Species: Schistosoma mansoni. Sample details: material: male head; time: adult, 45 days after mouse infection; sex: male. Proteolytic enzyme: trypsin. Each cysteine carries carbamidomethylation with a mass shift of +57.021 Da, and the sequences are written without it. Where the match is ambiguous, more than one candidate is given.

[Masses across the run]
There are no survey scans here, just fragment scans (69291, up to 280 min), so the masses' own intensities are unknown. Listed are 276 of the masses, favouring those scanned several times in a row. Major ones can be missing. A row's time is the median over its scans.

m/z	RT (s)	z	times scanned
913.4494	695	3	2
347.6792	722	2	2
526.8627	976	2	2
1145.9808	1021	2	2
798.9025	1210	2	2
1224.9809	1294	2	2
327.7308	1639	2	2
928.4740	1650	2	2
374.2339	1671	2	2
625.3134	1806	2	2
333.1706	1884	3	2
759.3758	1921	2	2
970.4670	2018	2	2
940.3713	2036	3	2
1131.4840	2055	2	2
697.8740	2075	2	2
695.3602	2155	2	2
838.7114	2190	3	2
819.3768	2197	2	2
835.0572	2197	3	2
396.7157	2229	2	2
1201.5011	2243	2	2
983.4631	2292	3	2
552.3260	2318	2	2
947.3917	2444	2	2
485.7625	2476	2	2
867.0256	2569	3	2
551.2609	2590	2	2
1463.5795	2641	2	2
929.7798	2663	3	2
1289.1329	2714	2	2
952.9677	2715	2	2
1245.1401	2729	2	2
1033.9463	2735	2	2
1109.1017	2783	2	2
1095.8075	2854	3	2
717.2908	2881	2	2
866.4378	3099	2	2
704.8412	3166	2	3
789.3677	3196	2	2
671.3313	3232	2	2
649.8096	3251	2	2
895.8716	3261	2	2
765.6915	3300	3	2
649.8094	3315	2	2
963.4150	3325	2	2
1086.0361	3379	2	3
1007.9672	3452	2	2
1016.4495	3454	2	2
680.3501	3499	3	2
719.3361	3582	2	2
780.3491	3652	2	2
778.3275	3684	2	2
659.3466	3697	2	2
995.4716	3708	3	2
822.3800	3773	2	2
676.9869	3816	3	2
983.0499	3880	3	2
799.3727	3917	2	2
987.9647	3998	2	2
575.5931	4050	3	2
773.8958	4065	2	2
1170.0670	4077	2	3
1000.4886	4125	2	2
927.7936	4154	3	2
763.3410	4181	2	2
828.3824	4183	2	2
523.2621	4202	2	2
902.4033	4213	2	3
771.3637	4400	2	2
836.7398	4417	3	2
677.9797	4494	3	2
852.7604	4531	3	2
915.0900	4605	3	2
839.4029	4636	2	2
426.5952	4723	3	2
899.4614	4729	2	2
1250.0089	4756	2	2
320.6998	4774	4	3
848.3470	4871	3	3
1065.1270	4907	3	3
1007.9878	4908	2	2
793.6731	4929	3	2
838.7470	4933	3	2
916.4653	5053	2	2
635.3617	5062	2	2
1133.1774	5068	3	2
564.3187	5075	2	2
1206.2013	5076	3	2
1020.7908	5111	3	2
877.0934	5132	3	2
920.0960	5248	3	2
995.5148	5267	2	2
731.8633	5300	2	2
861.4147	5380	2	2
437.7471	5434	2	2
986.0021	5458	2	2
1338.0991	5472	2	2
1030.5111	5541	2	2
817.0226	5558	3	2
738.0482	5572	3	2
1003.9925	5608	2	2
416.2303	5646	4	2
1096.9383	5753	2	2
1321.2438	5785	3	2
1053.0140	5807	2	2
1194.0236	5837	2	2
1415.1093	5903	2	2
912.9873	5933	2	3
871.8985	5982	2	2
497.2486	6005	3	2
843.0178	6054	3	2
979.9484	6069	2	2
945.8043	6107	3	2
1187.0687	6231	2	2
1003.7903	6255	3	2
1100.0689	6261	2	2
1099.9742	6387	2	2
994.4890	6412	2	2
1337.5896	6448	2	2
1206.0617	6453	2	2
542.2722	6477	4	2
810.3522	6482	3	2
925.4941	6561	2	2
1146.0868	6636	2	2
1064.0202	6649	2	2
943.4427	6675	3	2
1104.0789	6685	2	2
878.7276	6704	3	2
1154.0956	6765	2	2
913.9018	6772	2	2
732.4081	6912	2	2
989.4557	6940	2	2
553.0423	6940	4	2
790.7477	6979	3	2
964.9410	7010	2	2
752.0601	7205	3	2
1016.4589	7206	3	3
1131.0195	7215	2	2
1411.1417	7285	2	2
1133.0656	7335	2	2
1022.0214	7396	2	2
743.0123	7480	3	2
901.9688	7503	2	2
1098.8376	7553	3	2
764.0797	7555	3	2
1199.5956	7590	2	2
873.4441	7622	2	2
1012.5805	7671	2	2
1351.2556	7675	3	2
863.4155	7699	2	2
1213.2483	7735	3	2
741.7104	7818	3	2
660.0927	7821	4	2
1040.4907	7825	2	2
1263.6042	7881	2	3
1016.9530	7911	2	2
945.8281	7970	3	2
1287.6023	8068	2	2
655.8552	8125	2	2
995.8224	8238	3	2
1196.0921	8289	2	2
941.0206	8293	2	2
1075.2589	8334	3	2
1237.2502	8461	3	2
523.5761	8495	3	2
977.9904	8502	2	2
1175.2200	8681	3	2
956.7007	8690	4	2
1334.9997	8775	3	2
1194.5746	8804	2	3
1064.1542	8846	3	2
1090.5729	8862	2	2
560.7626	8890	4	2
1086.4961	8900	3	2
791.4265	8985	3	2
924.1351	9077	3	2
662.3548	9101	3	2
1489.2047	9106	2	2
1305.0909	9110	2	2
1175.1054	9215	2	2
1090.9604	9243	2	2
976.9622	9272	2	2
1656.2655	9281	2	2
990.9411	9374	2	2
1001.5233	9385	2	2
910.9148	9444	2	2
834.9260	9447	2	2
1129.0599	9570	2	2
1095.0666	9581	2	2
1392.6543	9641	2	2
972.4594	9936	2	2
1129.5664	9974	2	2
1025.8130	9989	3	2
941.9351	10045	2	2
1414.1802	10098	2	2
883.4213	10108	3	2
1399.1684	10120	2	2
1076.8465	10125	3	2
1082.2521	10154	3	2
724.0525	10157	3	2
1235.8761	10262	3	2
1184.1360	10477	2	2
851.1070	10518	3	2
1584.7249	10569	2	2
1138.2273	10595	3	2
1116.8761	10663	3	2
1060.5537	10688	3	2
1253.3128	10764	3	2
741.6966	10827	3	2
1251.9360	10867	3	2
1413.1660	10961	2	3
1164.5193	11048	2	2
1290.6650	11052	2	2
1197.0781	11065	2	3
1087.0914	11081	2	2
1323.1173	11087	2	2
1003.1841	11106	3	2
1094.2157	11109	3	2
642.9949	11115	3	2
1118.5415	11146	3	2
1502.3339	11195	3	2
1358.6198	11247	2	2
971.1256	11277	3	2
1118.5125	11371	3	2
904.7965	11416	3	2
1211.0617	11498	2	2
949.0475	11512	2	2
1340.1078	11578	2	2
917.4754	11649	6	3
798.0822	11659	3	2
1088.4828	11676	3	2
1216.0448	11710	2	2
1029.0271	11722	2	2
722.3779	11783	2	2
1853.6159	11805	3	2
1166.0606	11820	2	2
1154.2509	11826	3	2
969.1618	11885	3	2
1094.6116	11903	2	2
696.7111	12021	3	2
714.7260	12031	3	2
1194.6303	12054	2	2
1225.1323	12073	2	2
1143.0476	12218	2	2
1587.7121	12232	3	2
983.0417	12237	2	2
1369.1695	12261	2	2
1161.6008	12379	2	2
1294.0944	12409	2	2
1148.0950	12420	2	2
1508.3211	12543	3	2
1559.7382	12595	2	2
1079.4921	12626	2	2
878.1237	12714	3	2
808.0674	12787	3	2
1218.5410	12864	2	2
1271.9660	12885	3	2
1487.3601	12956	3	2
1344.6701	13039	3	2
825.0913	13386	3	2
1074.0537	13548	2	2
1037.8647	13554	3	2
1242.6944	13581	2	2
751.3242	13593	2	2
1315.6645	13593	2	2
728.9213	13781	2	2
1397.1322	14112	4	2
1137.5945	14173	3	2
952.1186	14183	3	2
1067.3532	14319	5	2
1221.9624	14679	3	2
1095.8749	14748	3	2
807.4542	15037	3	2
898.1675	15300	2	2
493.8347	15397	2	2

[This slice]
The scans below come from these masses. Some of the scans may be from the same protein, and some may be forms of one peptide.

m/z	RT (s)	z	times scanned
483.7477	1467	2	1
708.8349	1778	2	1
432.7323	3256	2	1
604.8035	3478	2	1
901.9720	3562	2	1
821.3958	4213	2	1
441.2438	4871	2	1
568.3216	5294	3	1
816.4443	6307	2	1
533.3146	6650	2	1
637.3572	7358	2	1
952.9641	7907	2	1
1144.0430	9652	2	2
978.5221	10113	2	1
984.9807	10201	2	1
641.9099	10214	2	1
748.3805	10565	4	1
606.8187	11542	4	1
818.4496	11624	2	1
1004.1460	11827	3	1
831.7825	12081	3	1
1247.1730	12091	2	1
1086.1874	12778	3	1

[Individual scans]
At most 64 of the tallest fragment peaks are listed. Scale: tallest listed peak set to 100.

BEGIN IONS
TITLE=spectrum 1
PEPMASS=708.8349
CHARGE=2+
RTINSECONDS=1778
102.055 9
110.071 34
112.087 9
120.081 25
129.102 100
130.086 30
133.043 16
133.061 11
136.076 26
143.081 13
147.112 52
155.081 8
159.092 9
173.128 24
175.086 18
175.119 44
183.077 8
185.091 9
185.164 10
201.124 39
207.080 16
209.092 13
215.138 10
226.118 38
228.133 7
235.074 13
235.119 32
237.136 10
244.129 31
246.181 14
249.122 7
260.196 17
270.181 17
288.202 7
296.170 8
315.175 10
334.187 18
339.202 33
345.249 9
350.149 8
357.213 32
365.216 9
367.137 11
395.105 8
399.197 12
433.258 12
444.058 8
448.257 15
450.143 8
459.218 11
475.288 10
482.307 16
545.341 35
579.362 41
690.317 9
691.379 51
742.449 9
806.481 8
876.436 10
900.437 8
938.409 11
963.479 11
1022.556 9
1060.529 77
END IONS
Potential peptides:
1. M[Oxidation]SCDTINPHVVK (99%)
Fragment annotation: 147.112 [y1], 246.181 [y2], 345.249 [y3], 482.307 [y4], 579.362 [y5], 806.481 [y7], 1022.556 [y9], 235.074 [b2], 395.105 [b3], 129.102 [y1-H2O], 130.086 [y1-NH3], 207.080 [a2], 334.187 [internal PHV], 110.071 [immonium H], 133.043 [immonium C(cam)]
Another precursor seems to contribute: DKLPSNASESQLK (2+), giving 244.129 [b2], 260.196 [y2], 357.213 [b3], 475.288 [y4], 876.436 [y8], 963.479 [y9], 1060.529 [y10]

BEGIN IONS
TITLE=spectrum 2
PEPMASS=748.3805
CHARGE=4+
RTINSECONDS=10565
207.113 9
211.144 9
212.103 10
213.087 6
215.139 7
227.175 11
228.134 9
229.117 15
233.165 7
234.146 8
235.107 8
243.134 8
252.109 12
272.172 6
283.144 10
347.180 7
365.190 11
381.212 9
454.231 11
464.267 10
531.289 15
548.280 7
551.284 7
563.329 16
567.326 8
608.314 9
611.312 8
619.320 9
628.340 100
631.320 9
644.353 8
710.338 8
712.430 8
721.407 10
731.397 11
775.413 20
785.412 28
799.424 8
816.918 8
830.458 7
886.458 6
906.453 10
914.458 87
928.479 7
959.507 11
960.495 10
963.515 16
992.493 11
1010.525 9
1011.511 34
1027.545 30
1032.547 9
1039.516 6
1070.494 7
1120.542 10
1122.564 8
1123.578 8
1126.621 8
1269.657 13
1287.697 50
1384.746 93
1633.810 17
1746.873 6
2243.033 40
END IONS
Potential peptides:
1. HNLVVLADEVYQHNIYAPDTGFISFK (90%)
Fragment annotation: 381.212 [y3], 799.424 [y7], 914.458 [y8], 1011.511 [y9], 710.338 [y18+++], 252.109 [b2], 365.190 [b3], 464.267 [b4], 563.329 [b5], 816.918 [b14++], 347.180 [b3-H2O]

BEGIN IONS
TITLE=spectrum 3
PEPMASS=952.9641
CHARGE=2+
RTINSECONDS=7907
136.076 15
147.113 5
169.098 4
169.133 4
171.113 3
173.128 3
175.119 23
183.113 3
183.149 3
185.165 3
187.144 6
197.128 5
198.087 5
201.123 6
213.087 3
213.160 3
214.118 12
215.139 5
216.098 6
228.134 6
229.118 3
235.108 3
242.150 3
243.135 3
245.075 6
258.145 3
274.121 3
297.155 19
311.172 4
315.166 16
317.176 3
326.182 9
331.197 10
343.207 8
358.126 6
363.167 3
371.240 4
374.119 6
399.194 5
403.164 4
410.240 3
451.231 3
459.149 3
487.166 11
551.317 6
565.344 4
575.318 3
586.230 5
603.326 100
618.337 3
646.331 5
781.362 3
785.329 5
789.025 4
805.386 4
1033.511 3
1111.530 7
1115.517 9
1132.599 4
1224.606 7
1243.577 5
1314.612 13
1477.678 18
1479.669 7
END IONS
Potential peptides:
1. VNTIYAQYFSDPYPAR (99%)
Fragment annotation: 175.119 [y1], 343.207 [y3], 603.326 [y5], 805.386 [y7], 1115.517 [y9], 1243.577 [y10], 1314.612 [y11], 1477.678 [y12], 214.118 [b2], 315.166 [b3], 326.182 [y3-NH3], 297.155 [b3-H2O], 410.240 [b4-H2O], 169.098 [internal PA], 187.144 [internal TI-CO], 197.128 [internal TI-H2O], 198.087 [internal NT-H2O], 213.087 [internal DP], 215.139 [internal TI], 216.098 [internal NT], 235.108 [internal YA], 363.167 [internal YAQ], 136.076 [immonium Y]

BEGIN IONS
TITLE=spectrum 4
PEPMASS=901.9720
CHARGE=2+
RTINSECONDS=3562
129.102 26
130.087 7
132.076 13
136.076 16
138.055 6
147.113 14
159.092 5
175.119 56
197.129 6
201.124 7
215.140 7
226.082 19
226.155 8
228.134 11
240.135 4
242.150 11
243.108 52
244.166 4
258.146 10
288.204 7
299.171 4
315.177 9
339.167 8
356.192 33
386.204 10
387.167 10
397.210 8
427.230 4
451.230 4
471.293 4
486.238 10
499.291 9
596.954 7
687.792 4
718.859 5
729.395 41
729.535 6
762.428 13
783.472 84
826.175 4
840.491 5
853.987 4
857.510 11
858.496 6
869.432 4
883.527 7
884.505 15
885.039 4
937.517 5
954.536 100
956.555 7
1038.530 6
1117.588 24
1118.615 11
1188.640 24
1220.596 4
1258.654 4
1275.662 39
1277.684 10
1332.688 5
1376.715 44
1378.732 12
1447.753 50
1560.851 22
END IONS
Potential peptides:
1. NQLATSAYPKPQELSR (99%)
Fragment annotation: 175.119 [y1], 729.395 [y6], 954.536 [y8], 1188.640 [y10], 1275.662 [y11], 1376.715 [y12], 1447.753 [y13], 1560.851 [y14], 243.108 [b2], 356.192 [b3], 427.230 [b4], 937.517 [y8-NH3], 226.082 [b2-NH3], 339.167 [b3-NH3], 201.124 [internal LS], 226.155 [internal PK], 242.150 [internal QL], 136.076 [immonium Y]

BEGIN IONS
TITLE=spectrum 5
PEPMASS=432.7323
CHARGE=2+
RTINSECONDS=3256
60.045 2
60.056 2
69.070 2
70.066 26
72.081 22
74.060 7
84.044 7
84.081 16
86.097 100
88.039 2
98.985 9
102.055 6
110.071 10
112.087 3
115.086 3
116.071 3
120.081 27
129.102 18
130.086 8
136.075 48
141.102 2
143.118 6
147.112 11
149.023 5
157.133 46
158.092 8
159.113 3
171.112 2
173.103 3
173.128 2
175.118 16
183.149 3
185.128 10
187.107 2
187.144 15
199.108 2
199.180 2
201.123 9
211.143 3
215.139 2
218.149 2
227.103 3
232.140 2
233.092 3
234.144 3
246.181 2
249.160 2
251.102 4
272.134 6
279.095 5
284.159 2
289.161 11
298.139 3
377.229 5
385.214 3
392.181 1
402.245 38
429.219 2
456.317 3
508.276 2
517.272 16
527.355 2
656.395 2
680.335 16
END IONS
Potential peptides:
1. ALYDIGGR (99%)
Fragment annotation: 175.118 [y1], 232.140 [y2], 289.161 [y3], 402.245 [y4], 517.272 [y5], 680.335 [y6], 185.128 [b2], 158.092 [y1-NH3], 272.134 [y3-NH3], 157.133 [a2], 143.118 [internal IG-CO], 171.112 [internal IG], 251.102 [internal YD-CO], 279.095 [internal YD], 392.181 [internal LYD], 86.097 [immonium L/I], 88.039 [immonium D], 112.087 [immonium R-NH3], 136.075 [immonium Y]

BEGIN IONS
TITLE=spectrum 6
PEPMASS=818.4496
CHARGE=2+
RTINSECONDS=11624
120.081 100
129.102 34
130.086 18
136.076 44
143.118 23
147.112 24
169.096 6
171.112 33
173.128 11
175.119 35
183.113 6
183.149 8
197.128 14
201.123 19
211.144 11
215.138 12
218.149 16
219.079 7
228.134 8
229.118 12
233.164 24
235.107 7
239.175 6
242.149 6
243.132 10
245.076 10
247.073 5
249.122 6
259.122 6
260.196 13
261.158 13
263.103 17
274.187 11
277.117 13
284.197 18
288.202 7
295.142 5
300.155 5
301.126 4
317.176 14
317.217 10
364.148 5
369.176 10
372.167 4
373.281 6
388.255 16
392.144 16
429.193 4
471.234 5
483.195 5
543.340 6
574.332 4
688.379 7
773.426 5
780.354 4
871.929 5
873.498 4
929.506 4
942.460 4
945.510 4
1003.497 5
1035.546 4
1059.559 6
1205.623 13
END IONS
Potential peptides:
1. GILFFELQNWAVAK (99%)
Fragment annotation: 147.112 [y1], 218.149 [y2], 317.217 [y3], 388.255 [y4], 574.332 [y5], 688.379 [y6], 929.506 [y8], 1205.623 [y10], 171.112 [b2], 284.197 [b3], 129.102 [y1-H2O], 130.086 [y1-NH3], 201.123 [y2-NH3], 143.118 [a2], 242.149 [internal AVA], 372.167 [internal NWA], 471.234 [internal NWAV], 120.081 [immonium F]

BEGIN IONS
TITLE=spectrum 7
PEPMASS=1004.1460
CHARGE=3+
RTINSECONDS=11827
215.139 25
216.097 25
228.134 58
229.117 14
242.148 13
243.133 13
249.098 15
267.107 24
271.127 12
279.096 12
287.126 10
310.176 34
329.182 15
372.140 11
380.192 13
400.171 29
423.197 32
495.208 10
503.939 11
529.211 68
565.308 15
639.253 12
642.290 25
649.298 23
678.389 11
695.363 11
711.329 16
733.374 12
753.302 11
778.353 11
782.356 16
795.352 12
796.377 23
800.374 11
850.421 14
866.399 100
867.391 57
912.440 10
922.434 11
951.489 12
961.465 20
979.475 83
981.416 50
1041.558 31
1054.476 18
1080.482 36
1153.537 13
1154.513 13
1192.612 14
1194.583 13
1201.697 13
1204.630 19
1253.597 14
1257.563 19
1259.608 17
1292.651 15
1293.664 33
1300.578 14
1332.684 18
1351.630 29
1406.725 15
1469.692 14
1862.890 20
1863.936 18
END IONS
Potential peptides:
1. EHLESAQAIYDVLLQM[Oxidation]VDEDSQAVYK (90%)
Fragment annotation: 310.176 [y2], 695.363 [y6], 1054.476 [y9], 1153.537 [y10], 1300.578 [y11], 267.107 [b2], 380.192 [b3], 795.352 [b7], 866.399 [b8], 979.475 [b9], 1257.563 [b11], 249.098 [b2-H2O], 649.298 [b6-H2O], 961.465 [b9-H2O], 951.489 [a9]

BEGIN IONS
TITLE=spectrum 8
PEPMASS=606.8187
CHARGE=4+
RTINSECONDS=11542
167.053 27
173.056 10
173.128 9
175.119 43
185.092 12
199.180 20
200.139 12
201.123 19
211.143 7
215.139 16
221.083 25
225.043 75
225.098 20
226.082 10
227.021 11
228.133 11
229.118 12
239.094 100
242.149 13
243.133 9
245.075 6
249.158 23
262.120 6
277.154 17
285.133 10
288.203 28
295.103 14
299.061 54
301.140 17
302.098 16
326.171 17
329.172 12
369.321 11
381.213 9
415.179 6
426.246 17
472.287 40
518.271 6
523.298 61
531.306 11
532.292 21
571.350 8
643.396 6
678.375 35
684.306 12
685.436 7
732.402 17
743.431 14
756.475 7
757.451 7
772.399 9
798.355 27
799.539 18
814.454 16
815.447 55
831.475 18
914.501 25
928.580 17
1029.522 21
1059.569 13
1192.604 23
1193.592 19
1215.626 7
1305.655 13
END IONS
Potential peptides:
1. SHPSFQNVLQNIDIVLTHFSK (90%)
Fragment annotation: 381.213 [y3], 518.271 [y4], 732.402 [y6], 831.475 [y7], 1059.569 [y9], 225.098 [b2], 684.306 [b6], 798.355 [b7], 814.454 [y7-NH3]

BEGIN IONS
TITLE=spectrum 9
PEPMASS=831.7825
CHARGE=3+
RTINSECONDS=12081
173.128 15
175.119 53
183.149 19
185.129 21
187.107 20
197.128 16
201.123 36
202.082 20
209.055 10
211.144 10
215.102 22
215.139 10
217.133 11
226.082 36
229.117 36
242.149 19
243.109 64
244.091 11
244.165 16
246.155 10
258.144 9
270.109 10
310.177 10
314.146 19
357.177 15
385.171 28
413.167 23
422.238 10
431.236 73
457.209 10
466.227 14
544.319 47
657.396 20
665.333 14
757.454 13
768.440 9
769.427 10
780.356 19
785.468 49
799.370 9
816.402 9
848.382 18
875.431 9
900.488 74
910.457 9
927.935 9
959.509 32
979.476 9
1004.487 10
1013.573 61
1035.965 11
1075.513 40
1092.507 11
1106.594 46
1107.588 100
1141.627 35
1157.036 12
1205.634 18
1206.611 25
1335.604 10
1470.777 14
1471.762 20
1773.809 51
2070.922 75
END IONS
Potential peptides:
1. NQAPDGLTLLSELQLDQLLGQAR (99%)
Fragment annotation: 175.119 [y1], 246.155 [y2], 431.236 [y4], 544.319 [y5], 657.396 [y6], 785.468 [y7], 900.488 [y8], 1013.573 [y9], 1141.627 [y10], 1470.777 [y13], 243.109 [b2], 314.146 [b3], 910.457 [b9], 768.440 [y7-NH3], 226.082 [b2-NH3], 780.356 [b8-NH3], 270.109 [internal PDG], 357.177 [internal QLD]

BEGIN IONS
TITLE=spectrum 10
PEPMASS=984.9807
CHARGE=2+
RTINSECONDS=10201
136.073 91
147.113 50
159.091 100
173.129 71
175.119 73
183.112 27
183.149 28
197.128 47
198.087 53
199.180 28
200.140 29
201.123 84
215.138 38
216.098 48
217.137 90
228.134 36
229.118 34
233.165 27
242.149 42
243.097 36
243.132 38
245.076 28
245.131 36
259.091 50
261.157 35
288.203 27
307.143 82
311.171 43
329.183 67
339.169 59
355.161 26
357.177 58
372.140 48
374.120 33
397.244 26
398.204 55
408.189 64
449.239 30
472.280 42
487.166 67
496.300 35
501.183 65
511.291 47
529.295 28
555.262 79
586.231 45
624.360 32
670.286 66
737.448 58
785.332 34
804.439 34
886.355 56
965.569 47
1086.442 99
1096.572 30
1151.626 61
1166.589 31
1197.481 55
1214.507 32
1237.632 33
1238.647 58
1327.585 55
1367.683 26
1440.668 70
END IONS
Potential peptides:
1. SLQSLILQAESEDFTCK (99%)
Fragment annotation: 147.113 [y1], 307.143 [y2], 408.189 [y3], 555.262 [y4], 670.286 [y5], 886.355 [y7], 1086.442 [y9], 1214.507 [y10], 1327.585 [y11], 1440.668 [y12], 201.123 [b2], 329.183 [b3], 529.295 [b5], 1197.481 [y10-NH3], 183.112 [b2-H2O], 311.171 [b3-H2O], 398.204 [b4-H2O], 511.291 [b5-H2O], 737.448 [b7-H2O], 173.129 [a2]

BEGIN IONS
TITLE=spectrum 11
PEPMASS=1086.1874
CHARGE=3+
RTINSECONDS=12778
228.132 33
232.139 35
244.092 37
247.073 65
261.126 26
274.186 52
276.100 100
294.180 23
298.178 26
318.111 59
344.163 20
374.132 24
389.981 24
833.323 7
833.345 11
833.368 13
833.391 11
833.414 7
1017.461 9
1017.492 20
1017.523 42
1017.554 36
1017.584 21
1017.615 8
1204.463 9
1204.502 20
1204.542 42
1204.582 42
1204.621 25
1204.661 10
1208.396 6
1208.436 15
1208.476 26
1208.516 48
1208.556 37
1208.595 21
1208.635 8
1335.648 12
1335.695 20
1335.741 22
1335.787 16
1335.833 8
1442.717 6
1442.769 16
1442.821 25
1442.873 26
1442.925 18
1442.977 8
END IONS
Potential peptides: unidentified

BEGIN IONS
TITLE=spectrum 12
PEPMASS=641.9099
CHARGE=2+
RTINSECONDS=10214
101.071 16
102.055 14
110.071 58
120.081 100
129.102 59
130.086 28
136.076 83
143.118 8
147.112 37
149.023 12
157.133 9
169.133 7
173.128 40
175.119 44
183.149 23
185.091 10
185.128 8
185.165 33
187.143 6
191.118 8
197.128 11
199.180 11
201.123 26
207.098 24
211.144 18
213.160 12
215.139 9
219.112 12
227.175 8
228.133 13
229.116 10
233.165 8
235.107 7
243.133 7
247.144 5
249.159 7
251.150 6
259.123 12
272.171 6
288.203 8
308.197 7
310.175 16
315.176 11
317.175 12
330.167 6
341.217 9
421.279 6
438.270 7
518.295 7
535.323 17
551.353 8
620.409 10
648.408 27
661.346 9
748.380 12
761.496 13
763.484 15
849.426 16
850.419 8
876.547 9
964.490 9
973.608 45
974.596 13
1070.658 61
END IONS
Potential peptides:
1. VLPPLLNILYK (99%)
Fragment annotation: 147.112 [y1], 310.175 [y2], 876.547 [y7], 973.608 [y8], 1070.658 [y9], 213.160 [b2], 129.102 [y1-H2O], 130.086 [y1-NH3], 185.165 [a2], 308.197 [internal LPP], 341.217 [internal LLN], 421.279 [internal LPPL], 438.270 [internal PLLN], 535.323 [internal PPLLN], 551.353 [internal PLLNI], 648.408 [internal PPLLNI], 136.076 [immonium Y]

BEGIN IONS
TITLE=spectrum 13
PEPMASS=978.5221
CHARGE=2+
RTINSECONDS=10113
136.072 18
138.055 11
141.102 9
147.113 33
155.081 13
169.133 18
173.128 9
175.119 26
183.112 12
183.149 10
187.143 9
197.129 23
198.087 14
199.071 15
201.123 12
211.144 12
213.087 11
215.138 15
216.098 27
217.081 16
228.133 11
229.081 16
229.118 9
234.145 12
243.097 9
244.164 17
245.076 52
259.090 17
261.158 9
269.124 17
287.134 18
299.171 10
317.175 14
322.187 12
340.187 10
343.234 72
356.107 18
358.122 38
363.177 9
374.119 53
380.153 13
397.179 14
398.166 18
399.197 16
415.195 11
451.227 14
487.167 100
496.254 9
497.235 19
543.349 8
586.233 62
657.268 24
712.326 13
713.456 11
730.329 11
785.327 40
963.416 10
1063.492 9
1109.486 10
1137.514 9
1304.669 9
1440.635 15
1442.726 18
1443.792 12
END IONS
Potential peptides:
1. QASQVSEVDWLGISIPVK (70%)
2. QSAQVSEVDWLGISIPVK (20%)
Fragment annotation (top candidate): 147.113 [y1], 343.234 [y3], 543.349 [y5], 713.456 [y7], 287.134 [b3], 415.195 [b4], 730.329 [b7], 269.124 [b3-H2O], 397.179 [b4-H2O], 398.166 [b4-NH3], 496.254 [b5-H2O], 497.235 [b5-NH3], 712.326 [b7-H2O]

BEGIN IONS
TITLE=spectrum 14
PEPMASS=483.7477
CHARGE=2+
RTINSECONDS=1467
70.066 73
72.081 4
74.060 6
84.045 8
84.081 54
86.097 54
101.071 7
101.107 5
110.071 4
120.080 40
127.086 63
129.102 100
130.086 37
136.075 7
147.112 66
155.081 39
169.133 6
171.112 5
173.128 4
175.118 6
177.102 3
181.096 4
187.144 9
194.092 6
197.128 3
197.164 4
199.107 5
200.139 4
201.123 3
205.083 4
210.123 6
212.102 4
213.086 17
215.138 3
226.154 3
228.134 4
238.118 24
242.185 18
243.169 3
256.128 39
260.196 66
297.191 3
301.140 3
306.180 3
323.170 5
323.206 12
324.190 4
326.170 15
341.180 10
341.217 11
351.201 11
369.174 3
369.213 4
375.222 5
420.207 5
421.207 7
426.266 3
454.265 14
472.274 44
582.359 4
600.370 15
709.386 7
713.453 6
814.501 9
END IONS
Potential peptides:
1. FGQTLGSEK (90%)
Fragment annotation: 147.112 [y1], 420.207 [y4], 129.102 [y1-H2O], 130.086 [y1-NH3], 177.102 [a2], 74.060 [immonium T], 84.045 [immonium E-H2O], 84.081 [immonium K-NH3], 86.097 [immonium L/I], 101.071 [immonium Q], 101.107 [immonium K], 120.080 [immonium F]

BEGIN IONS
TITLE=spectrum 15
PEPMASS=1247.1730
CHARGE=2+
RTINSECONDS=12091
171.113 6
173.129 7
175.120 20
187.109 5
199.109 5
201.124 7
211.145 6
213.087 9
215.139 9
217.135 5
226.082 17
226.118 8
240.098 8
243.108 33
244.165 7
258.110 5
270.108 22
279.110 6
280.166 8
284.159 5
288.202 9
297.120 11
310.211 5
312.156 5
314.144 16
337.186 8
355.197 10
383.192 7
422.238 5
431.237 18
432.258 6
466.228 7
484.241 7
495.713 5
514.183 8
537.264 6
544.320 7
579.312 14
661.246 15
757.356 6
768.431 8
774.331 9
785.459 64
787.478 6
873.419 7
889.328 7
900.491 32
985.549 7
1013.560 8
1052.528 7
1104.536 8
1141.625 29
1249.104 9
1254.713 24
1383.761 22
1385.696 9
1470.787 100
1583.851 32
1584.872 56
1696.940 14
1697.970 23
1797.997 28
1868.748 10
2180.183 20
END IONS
Same neutral mass as scan 9, at another charge and at about the same time. The peaks in common include scan 9's y1, y4, y5, y7, y8, y9, y10 and y13.
Potential peptides:
1. NQAPDGLTLLSELQLDQLLGQAR (99%)
Fragment annotation: 175.120 [y1], 431.237 [y4], 544.320 [y5], 785.459 [y7], 900.491 [y8], 1013.560 [y9], 1141.625 [y10], 1254.713 [y11], 1383.761 [y12], 1470.787 [y13], 1583.851 [y14], 1696.940 [y15], 1797.997 [y16], 2180.183 [y20], 243.108 [b2], 314.144 [b3], 768.431 [y7-NH3], 226.082 [b2-NH3], 297.120 [b3-NH3], 171.113 [internal GL], 173.129 [internal LS-CO], 201.124 [internal LS], 213.087 [internal PD], 215.139 [internal LT], 270.108 [internal PDG], 383.192 [internal PDGL], 484.241 [internal PDGLT]

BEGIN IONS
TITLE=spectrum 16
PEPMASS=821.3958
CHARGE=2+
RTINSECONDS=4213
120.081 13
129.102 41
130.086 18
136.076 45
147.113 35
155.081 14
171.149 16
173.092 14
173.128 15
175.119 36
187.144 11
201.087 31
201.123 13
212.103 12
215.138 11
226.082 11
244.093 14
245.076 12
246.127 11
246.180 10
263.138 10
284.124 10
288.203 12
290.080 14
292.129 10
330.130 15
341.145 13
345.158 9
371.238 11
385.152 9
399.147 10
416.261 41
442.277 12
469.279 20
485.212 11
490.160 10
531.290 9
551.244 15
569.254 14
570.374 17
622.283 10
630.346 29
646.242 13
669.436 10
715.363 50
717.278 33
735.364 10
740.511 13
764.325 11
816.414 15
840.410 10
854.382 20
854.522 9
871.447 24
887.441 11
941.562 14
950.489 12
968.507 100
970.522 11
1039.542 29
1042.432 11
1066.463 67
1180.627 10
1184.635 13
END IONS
Potential peptides:
1. AEECIAPGPSPDALSK (99%)
Fragment annotation: 147.113 [y1], 630.346 [y6], 871.447 [y9], 968.507 [y10], 1039.542 [y11], 201.087 [b2], 330.130 [b3], 490.160 [b4], 129.102 [y1-H2O], 130.086 [y1-NH3], 950.489 [y10-H2O], 173.092 [a2], 284.124 [internal PDA], 345.158 [internal CIA], 551.244 [internal PGPSPD]

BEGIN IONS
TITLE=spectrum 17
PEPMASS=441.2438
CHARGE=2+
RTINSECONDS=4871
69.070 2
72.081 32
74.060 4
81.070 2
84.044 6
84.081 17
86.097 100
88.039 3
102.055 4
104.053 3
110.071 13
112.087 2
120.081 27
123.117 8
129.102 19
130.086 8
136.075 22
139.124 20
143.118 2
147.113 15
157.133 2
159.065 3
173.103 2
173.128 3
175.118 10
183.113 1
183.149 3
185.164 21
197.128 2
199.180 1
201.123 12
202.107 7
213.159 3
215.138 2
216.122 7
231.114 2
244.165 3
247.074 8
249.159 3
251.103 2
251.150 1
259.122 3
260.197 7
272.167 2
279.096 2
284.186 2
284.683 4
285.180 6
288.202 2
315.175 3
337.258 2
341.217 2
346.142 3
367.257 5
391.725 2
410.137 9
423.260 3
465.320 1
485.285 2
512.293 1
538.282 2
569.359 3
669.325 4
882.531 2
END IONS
Potential peptides:
1. LVMDYLK (99%)
Fragment annotation: 147.113 [y1], 260.197 [y2], 423.260 [y3], 538.282 [y4], 669.325 [y5], 213.159 [b2], 129.102 [y1-H2O], 130.086 [y1-NH3], 185.164 [a2], 231.114 [internal VM], 247.074 [internal MD], 251.103 [internal DY-CO], 279.096 [internal DY], 346.142 [internal VMD], 410.137 [internal MDY], 72.081 [immonium V], 84.081 [immonium K-NH3], 86.097 [immonium L/I], 88.039 [immonium D], 104.053 [immonium M], 136.075 [immonium Y]

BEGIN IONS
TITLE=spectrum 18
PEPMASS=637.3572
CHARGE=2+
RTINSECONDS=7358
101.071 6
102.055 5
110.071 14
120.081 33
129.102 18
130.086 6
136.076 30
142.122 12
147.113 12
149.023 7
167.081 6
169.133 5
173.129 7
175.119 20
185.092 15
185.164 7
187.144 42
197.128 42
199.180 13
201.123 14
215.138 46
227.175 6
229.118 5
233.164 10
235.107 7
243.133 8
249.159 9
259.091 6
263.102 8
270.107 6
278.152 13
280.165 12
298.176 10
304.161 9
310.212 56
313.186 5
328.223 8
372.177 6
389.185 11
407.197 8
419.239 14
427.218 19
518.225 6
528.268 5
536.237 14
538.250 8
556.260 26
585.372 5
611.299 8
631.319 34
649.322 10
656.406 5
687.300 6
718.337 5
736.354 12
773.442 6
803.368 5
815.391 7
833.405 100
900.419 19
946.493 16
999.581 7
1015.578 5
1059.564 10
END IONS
Potential peptides:
1. ITILPSIEEMK (99%)
Fragment annotation: 147.113 [y1], 278.152 [y2], 407.197 [y3], 536.237 [y4], 649.322 [y5], 736.354 [y6], 833.405 [y7], 946.493 [y8], 1059.564 [y9], 215.138 [b2], 328.223 [b3], 129.102 [y1-H2O], 130.086 [y1-NH3], 389.185 [y3-H2O], 518.225 [y4-H2O], 718.337 [y6-H2O], 815.391 [y7-H2O], 197.128 [b2-H2O], 310.212 [b3-H2O], 187.144 [a2], 167.081 [internal PS-H2O], 173.129 [internal SI-CO], 185.092 [internal PS], 199.180 [internal IL-CO], 201.123 [internal SI], 227.175 [internal IL], 243.133 [internal IE], 259.091 [internal EE], 280.165 [internal LPS-H2O], 298.176 [internal LPS], 372.177 [internal IEE], 427.218 [internal PSIE], 556.260 [internal PSIEE], 687.300 [internal PSIEEM], 102.055 [immonium E]
Another precursor seems to contribute: FDIPGDPDFPR (2+), giving 175.119 [y1], 263.102 [b2], 419.239 [y3], 631.319 [y5], 803.368 [y7], 900.419 [y8]

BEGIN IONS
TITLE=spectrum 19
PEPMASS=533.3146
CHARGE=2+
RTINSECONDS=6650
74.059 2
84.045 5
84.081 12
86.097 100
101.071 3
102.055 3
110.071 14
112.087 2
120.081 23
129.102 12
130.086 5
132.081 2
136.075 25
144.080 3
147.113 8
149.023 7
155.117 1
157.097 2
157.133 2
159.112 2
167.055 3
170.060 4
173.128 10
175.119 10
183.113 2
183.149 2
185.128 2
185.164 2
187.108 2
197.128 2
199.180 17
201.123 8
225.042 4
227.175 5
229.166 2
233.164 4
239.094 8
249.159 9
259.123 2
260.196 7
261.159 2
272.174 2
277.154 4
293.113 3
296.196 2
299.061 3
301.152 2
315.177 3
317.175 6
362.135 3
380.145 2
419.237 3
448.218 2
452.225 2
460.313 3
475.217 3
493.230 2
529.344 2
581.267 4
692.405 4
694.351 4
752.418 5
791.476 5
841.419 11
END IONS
Potential peptides:
1. LSIYESILK (99%)
Fragment annotation: 147.113 [y1], 260.196 [y2], 460.313 [y4], 752.418 [y6], 201.123 [b2], 129.102 [y1-H2O], 130.086 [y1-NH3], 183.113 [b2-H2O], 296.196 [b3-H2O], 173.128 [a2], 199.180 [internal IL-CO], 227.175 [internal IL], 249.159 [internal IY-CO], 277.154 [internal IY], 293.113 [internal YE], 362.135 [internal YES-H2O], 380.145 [internal YES], 493.230 [internal SIYE], 84.045 [immonium E-H2O], 84.081 [immonium K-NH3], 86.097 [immonium L/I], 102.055 [immonium E], 136.075 [immonium Y]

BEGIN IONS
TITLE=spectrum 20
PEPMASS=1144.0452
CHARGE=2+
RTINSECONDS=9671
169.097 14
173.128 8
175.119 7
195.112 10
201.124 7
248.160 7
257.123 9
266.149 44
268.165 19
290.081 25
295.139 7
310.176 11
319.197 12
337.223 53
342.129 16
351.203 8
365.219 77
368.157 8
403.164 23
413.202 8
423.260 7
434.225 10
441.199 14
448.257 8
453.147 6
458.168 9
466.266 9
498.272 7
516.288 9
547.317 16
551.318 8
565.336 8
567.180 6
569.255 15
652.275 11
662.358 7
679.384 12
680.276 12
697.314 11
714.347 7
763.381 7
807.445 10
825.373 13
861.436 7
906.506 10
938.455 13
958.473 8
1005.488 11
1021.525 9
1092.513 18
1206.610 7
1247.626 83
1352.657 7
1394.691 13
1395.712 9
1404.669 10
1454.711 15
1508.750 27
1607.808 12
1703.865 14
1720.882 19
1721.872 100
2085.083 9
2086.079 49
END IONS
Potential peptides:
1. GGYCELVNFPEDVQQQLYK (90%)
Fragment annotation: 310.176 [y2], 423.260 [y3], 551.318 [y4], 679.384 [y5], 807.445 [y6], 906.506 [y7], 1021.525 [y8], 1247.626 [y10], 1394.691 [y11], 1508.750 [y12], 1607.808 [y13], 1720.882 [y14], 1005.488 [y16++], 567.180 [b5], 680.276 [b6], 662.358 [y5-NH3], 1703.865 [y14-NH3], 652.275 [a6], 342.129 [internal PED], 403.164 [internal CEL], 441.199 [internal PEDV], 453.147 [internal YCE], 569.255 [internal PEDVQ], 697.314 [internal PEDVQQ]
Another precursor seems to contribute: TVPPAVPGITFLSGGQSELDATK (2+), giving 201.124 [b2], 248.160 [y2], 319.197 [y3], 434.225 [y4], 466.266 [b5], 565.336 [b6], 763.381 [y7], 1092.513 [y11], 2085.083 [y21]

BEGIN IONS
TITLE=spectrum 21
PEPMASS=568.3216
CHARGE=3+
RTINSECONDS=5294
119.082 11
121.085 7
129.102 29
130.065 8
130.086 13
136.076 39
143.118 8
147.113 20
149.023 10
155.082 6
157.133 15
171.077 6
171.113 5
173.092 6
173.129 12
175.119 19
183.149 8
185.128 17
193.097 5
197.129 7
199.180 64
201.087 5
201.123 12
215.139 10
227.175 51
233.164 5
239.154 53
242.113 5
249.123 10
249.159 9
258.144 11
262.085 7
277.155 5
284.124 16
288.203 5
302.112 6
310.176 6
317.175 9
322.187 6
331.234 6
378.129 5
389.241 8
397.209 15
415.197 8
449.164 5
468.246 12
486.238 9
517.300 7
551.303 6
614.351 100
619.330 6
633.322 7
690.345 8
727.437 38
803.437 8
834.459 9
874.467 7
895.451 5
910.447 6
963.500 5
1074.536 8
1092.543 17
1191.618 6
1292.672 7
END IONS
Potential peptides:
1. IAILTVEESKTELEK (99%)
Fragment annotation: 147.113 [y1], 389.241 [y3], 619.330 [y5], 834.459 [y7], 963.500 [y8], 1092.543 [y9], 1191.618 [y10], 1292.672 [y11], 185.128 [b2], 129.102 [y1-H2O], 130.086 [y1-NH3], 258.144 [y2-H2O], 1074.536 [y9-H2O], 157.133 [a2]

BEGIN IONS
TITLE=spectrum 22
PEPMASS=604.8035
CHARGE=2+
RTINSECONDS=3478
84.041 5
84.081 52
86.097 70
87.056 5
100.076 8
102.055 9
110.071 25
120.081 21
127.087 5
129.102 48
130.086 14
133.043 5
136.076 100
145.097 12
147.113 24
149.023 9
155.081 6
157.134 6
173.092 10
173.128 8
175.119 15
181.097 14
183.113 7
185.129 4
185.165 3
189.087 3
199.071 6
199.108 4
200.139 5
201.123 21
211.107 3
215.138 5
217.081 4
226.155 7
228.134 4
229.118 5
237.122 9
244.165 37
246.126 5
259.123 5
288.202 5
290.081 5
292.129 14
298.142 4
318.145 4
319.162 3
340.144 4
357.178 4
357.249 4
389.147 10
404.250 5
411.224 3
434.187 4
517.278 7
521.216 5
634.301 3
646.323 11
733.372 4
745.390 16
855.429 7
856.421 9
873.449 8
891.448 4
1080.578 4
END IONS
Potential peptides:
1. ATYQVECLPK (99%)
Fragment annotation: 147.113 [y1], 244.165 [y2], 357.249 [y3], 517.278 [y4], 646.323 [y5], 745.390 [y6], 873.449 [y7], 173.092 [b2], 129.102 [y1-H2O], 130.086 [y1-NH3], 226.155 [y2-H2O], 856.421 [y7-NH3], 155.081 [b2-H2O], 318.145 [b3-H2O], 145.097 [a2], 200.139 [internal QV-CO], 201.123 [internal VE-CO], 211.107 [internal VE-H2O], 228.134 [internal QV], 229.118 [internal VE], 290.081 [internal EC], 292.129 [internal YQ], 357.178 [internal QVE], 389.147 [internal VEC], 84.081 [immonium K-NH3], 86.097 [immonium L/I], 102.055 [immonium E], 133.043 [immonium C(cam)], 136.076 [immonium Y]

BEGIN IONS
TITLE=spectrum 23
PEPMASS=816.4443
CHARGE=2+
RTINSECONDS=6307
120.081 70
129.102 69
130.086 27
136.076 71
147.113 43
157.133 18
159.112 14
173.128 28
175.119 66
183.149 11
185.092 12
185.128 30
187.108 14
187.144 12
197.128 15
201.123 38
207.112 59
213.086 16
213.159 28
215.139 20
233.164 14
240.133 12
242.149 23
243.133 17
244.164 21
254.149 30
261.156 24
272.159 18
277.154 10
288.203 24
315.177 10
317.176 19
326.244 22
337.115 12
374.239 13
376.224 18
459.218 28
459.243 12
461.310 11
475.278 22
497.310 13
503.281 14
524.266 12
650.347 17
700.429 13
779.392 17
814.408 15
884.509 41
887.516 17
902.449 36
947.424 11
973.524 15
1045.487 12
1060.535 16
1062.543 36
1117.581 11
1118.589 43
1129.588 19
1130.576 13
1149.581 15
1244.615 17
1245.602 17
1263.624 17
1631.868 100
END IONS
Potential peptides:
1. SILQLISTGEDGSRR (60%)
Fragment annotation: 175.119 [y1], 475.278 [y4], 201.123 [b2], 947.424 [y9-NH3], 173.128 [a2], 1631.868 [prec]
Another precursor seems to contribute: LASVNSPSVEFEIGGK (2+), giving 147.113 [y1], 185.128 [b2], 261.156 [y3], 272.159 [b3], 374.239 [y4], 503.281 [y5], 650.347 [y6], 779.392 [y7], 1062.543 [y10], 1149.581 [y11], 1263.624 [y12]

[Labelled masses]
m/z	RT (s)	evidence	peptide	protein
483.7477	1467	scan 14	FGQTLGSEK	Signal recognition particle subunit SRP68 (G4VPU6)
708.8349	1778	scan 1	M[Oxidation]SCDTINPHVVK	alanine transaminase (A0A3Q0KLR5)
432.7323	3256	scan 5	ALYDIGGR	alanine transaminase (A0A3Q0KLR5)
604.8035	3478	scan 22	ATYQVECLPK	Putative translation initiation inhibitor (G4VND5)
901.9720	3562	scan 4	NQLATSAYPKPQELSR	Signal recognition particle subunit SRP68 (G4VPU6)
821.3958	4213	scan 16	AEECIAPGPSPDALSK	Signal recognition particle subunit SRP68 (G4VPU6)
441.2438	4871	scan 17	LVMDYLK	alanine transaminase (A0A3Q0KLR5)
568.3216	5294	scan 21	IAILTVEESKTELEK	Signal recognition particle subunit SRP68 (G4VPU6)
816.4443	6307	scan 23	SILQLISTGEDGSRR (uncertain)	alanine transaminase (A0A3Q0KLR5), if the peptide is right
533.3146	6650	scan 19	LSIYESILK	Signal recognition particle subunit SRP68 (G4VPU6)
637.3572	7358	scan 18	ITILPSIEEMK	alanine transaminase (A0A3Q0KLR5)
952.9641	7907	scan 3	VNTIYAQYFSDPYPAR	Putative translation initiation inhibitor (G4VND5)
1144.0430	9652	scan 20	GGYCELVNFPEDVQQQLYK	alanine transaminase (A0A3Q0KLR5)
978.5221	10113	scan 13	QASQVSEVDWLGISIPVK (uncertain)	Signal recognition particle subunit SRP68 (G4VPU6), if the peptide is right
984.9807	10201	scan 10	SLQSLILQAESEDFTCK	Signal recognition particle subunit SRP68 (G4VPU6)
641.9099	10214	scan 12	VLPPLLNILYK	Dymeclin (A0A3Q0KI24)
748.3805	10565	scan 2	HNLVVLADEVYQHNIYAPDTGFISFK	alanine transaminase (A0A3Q0KLR5)
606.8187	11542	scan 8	SHPSFQNVLQNIDIVLTHFSK	Dymeclin (A0A3Q0KI24)
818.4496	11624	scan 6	GILFFELQNWAVAK	Signal recognition particle subunit SRP68 (G4VPU6)
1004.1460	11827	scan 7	EHLESAQAIYDVLLQM[Oxidation]VDEDSQAVYK	Signal recognition particle subunit SRP68 (G4VPU6)
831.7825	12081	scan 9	NQAPDGLTLLSELQLDQLLGQAR	Signal recognition particle subunit SRP68 (G4VPU6)
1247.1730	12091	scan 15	NQAPDGLTLLSELQLDQLLGQAR	Signal recognition particle subunit SRP68 (G4VPU6)
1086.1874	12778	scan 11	not assigned	-

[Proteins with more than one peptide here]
- Scans 1, 2, 5, 17, 18 and 20: 6 peptides of alanine transaminase (A0A3Q0KLR5). These scans cover residues 1-12, 244-269, 271-278, 303-321 and 447-464 of its 475 residues. Scan 23 may belong here too.
- Scans 3 and 22: 2 peptides of Putative translation initiation inhibitor (G4VND5). These scans cover residues 79-104 of its 128 residues.
- Scans 4, 6, 7, 9, 10, 14, 15, 16, 19 and 21: 9 peptides of Signal recognition particle subunit SRP68 (G4VPU6). These scans cover residues 150-189, 220-242, 268-282, 290-298, 336-344, 386-401 and 486-518 of its 637 residues. Scan 13 may belong here too.
- Scans 8 and 12: 2 peptides of Dymeclin (A0A3Q0KI24). These scans cover residues 445-455 and 654-674 of its 787 residues.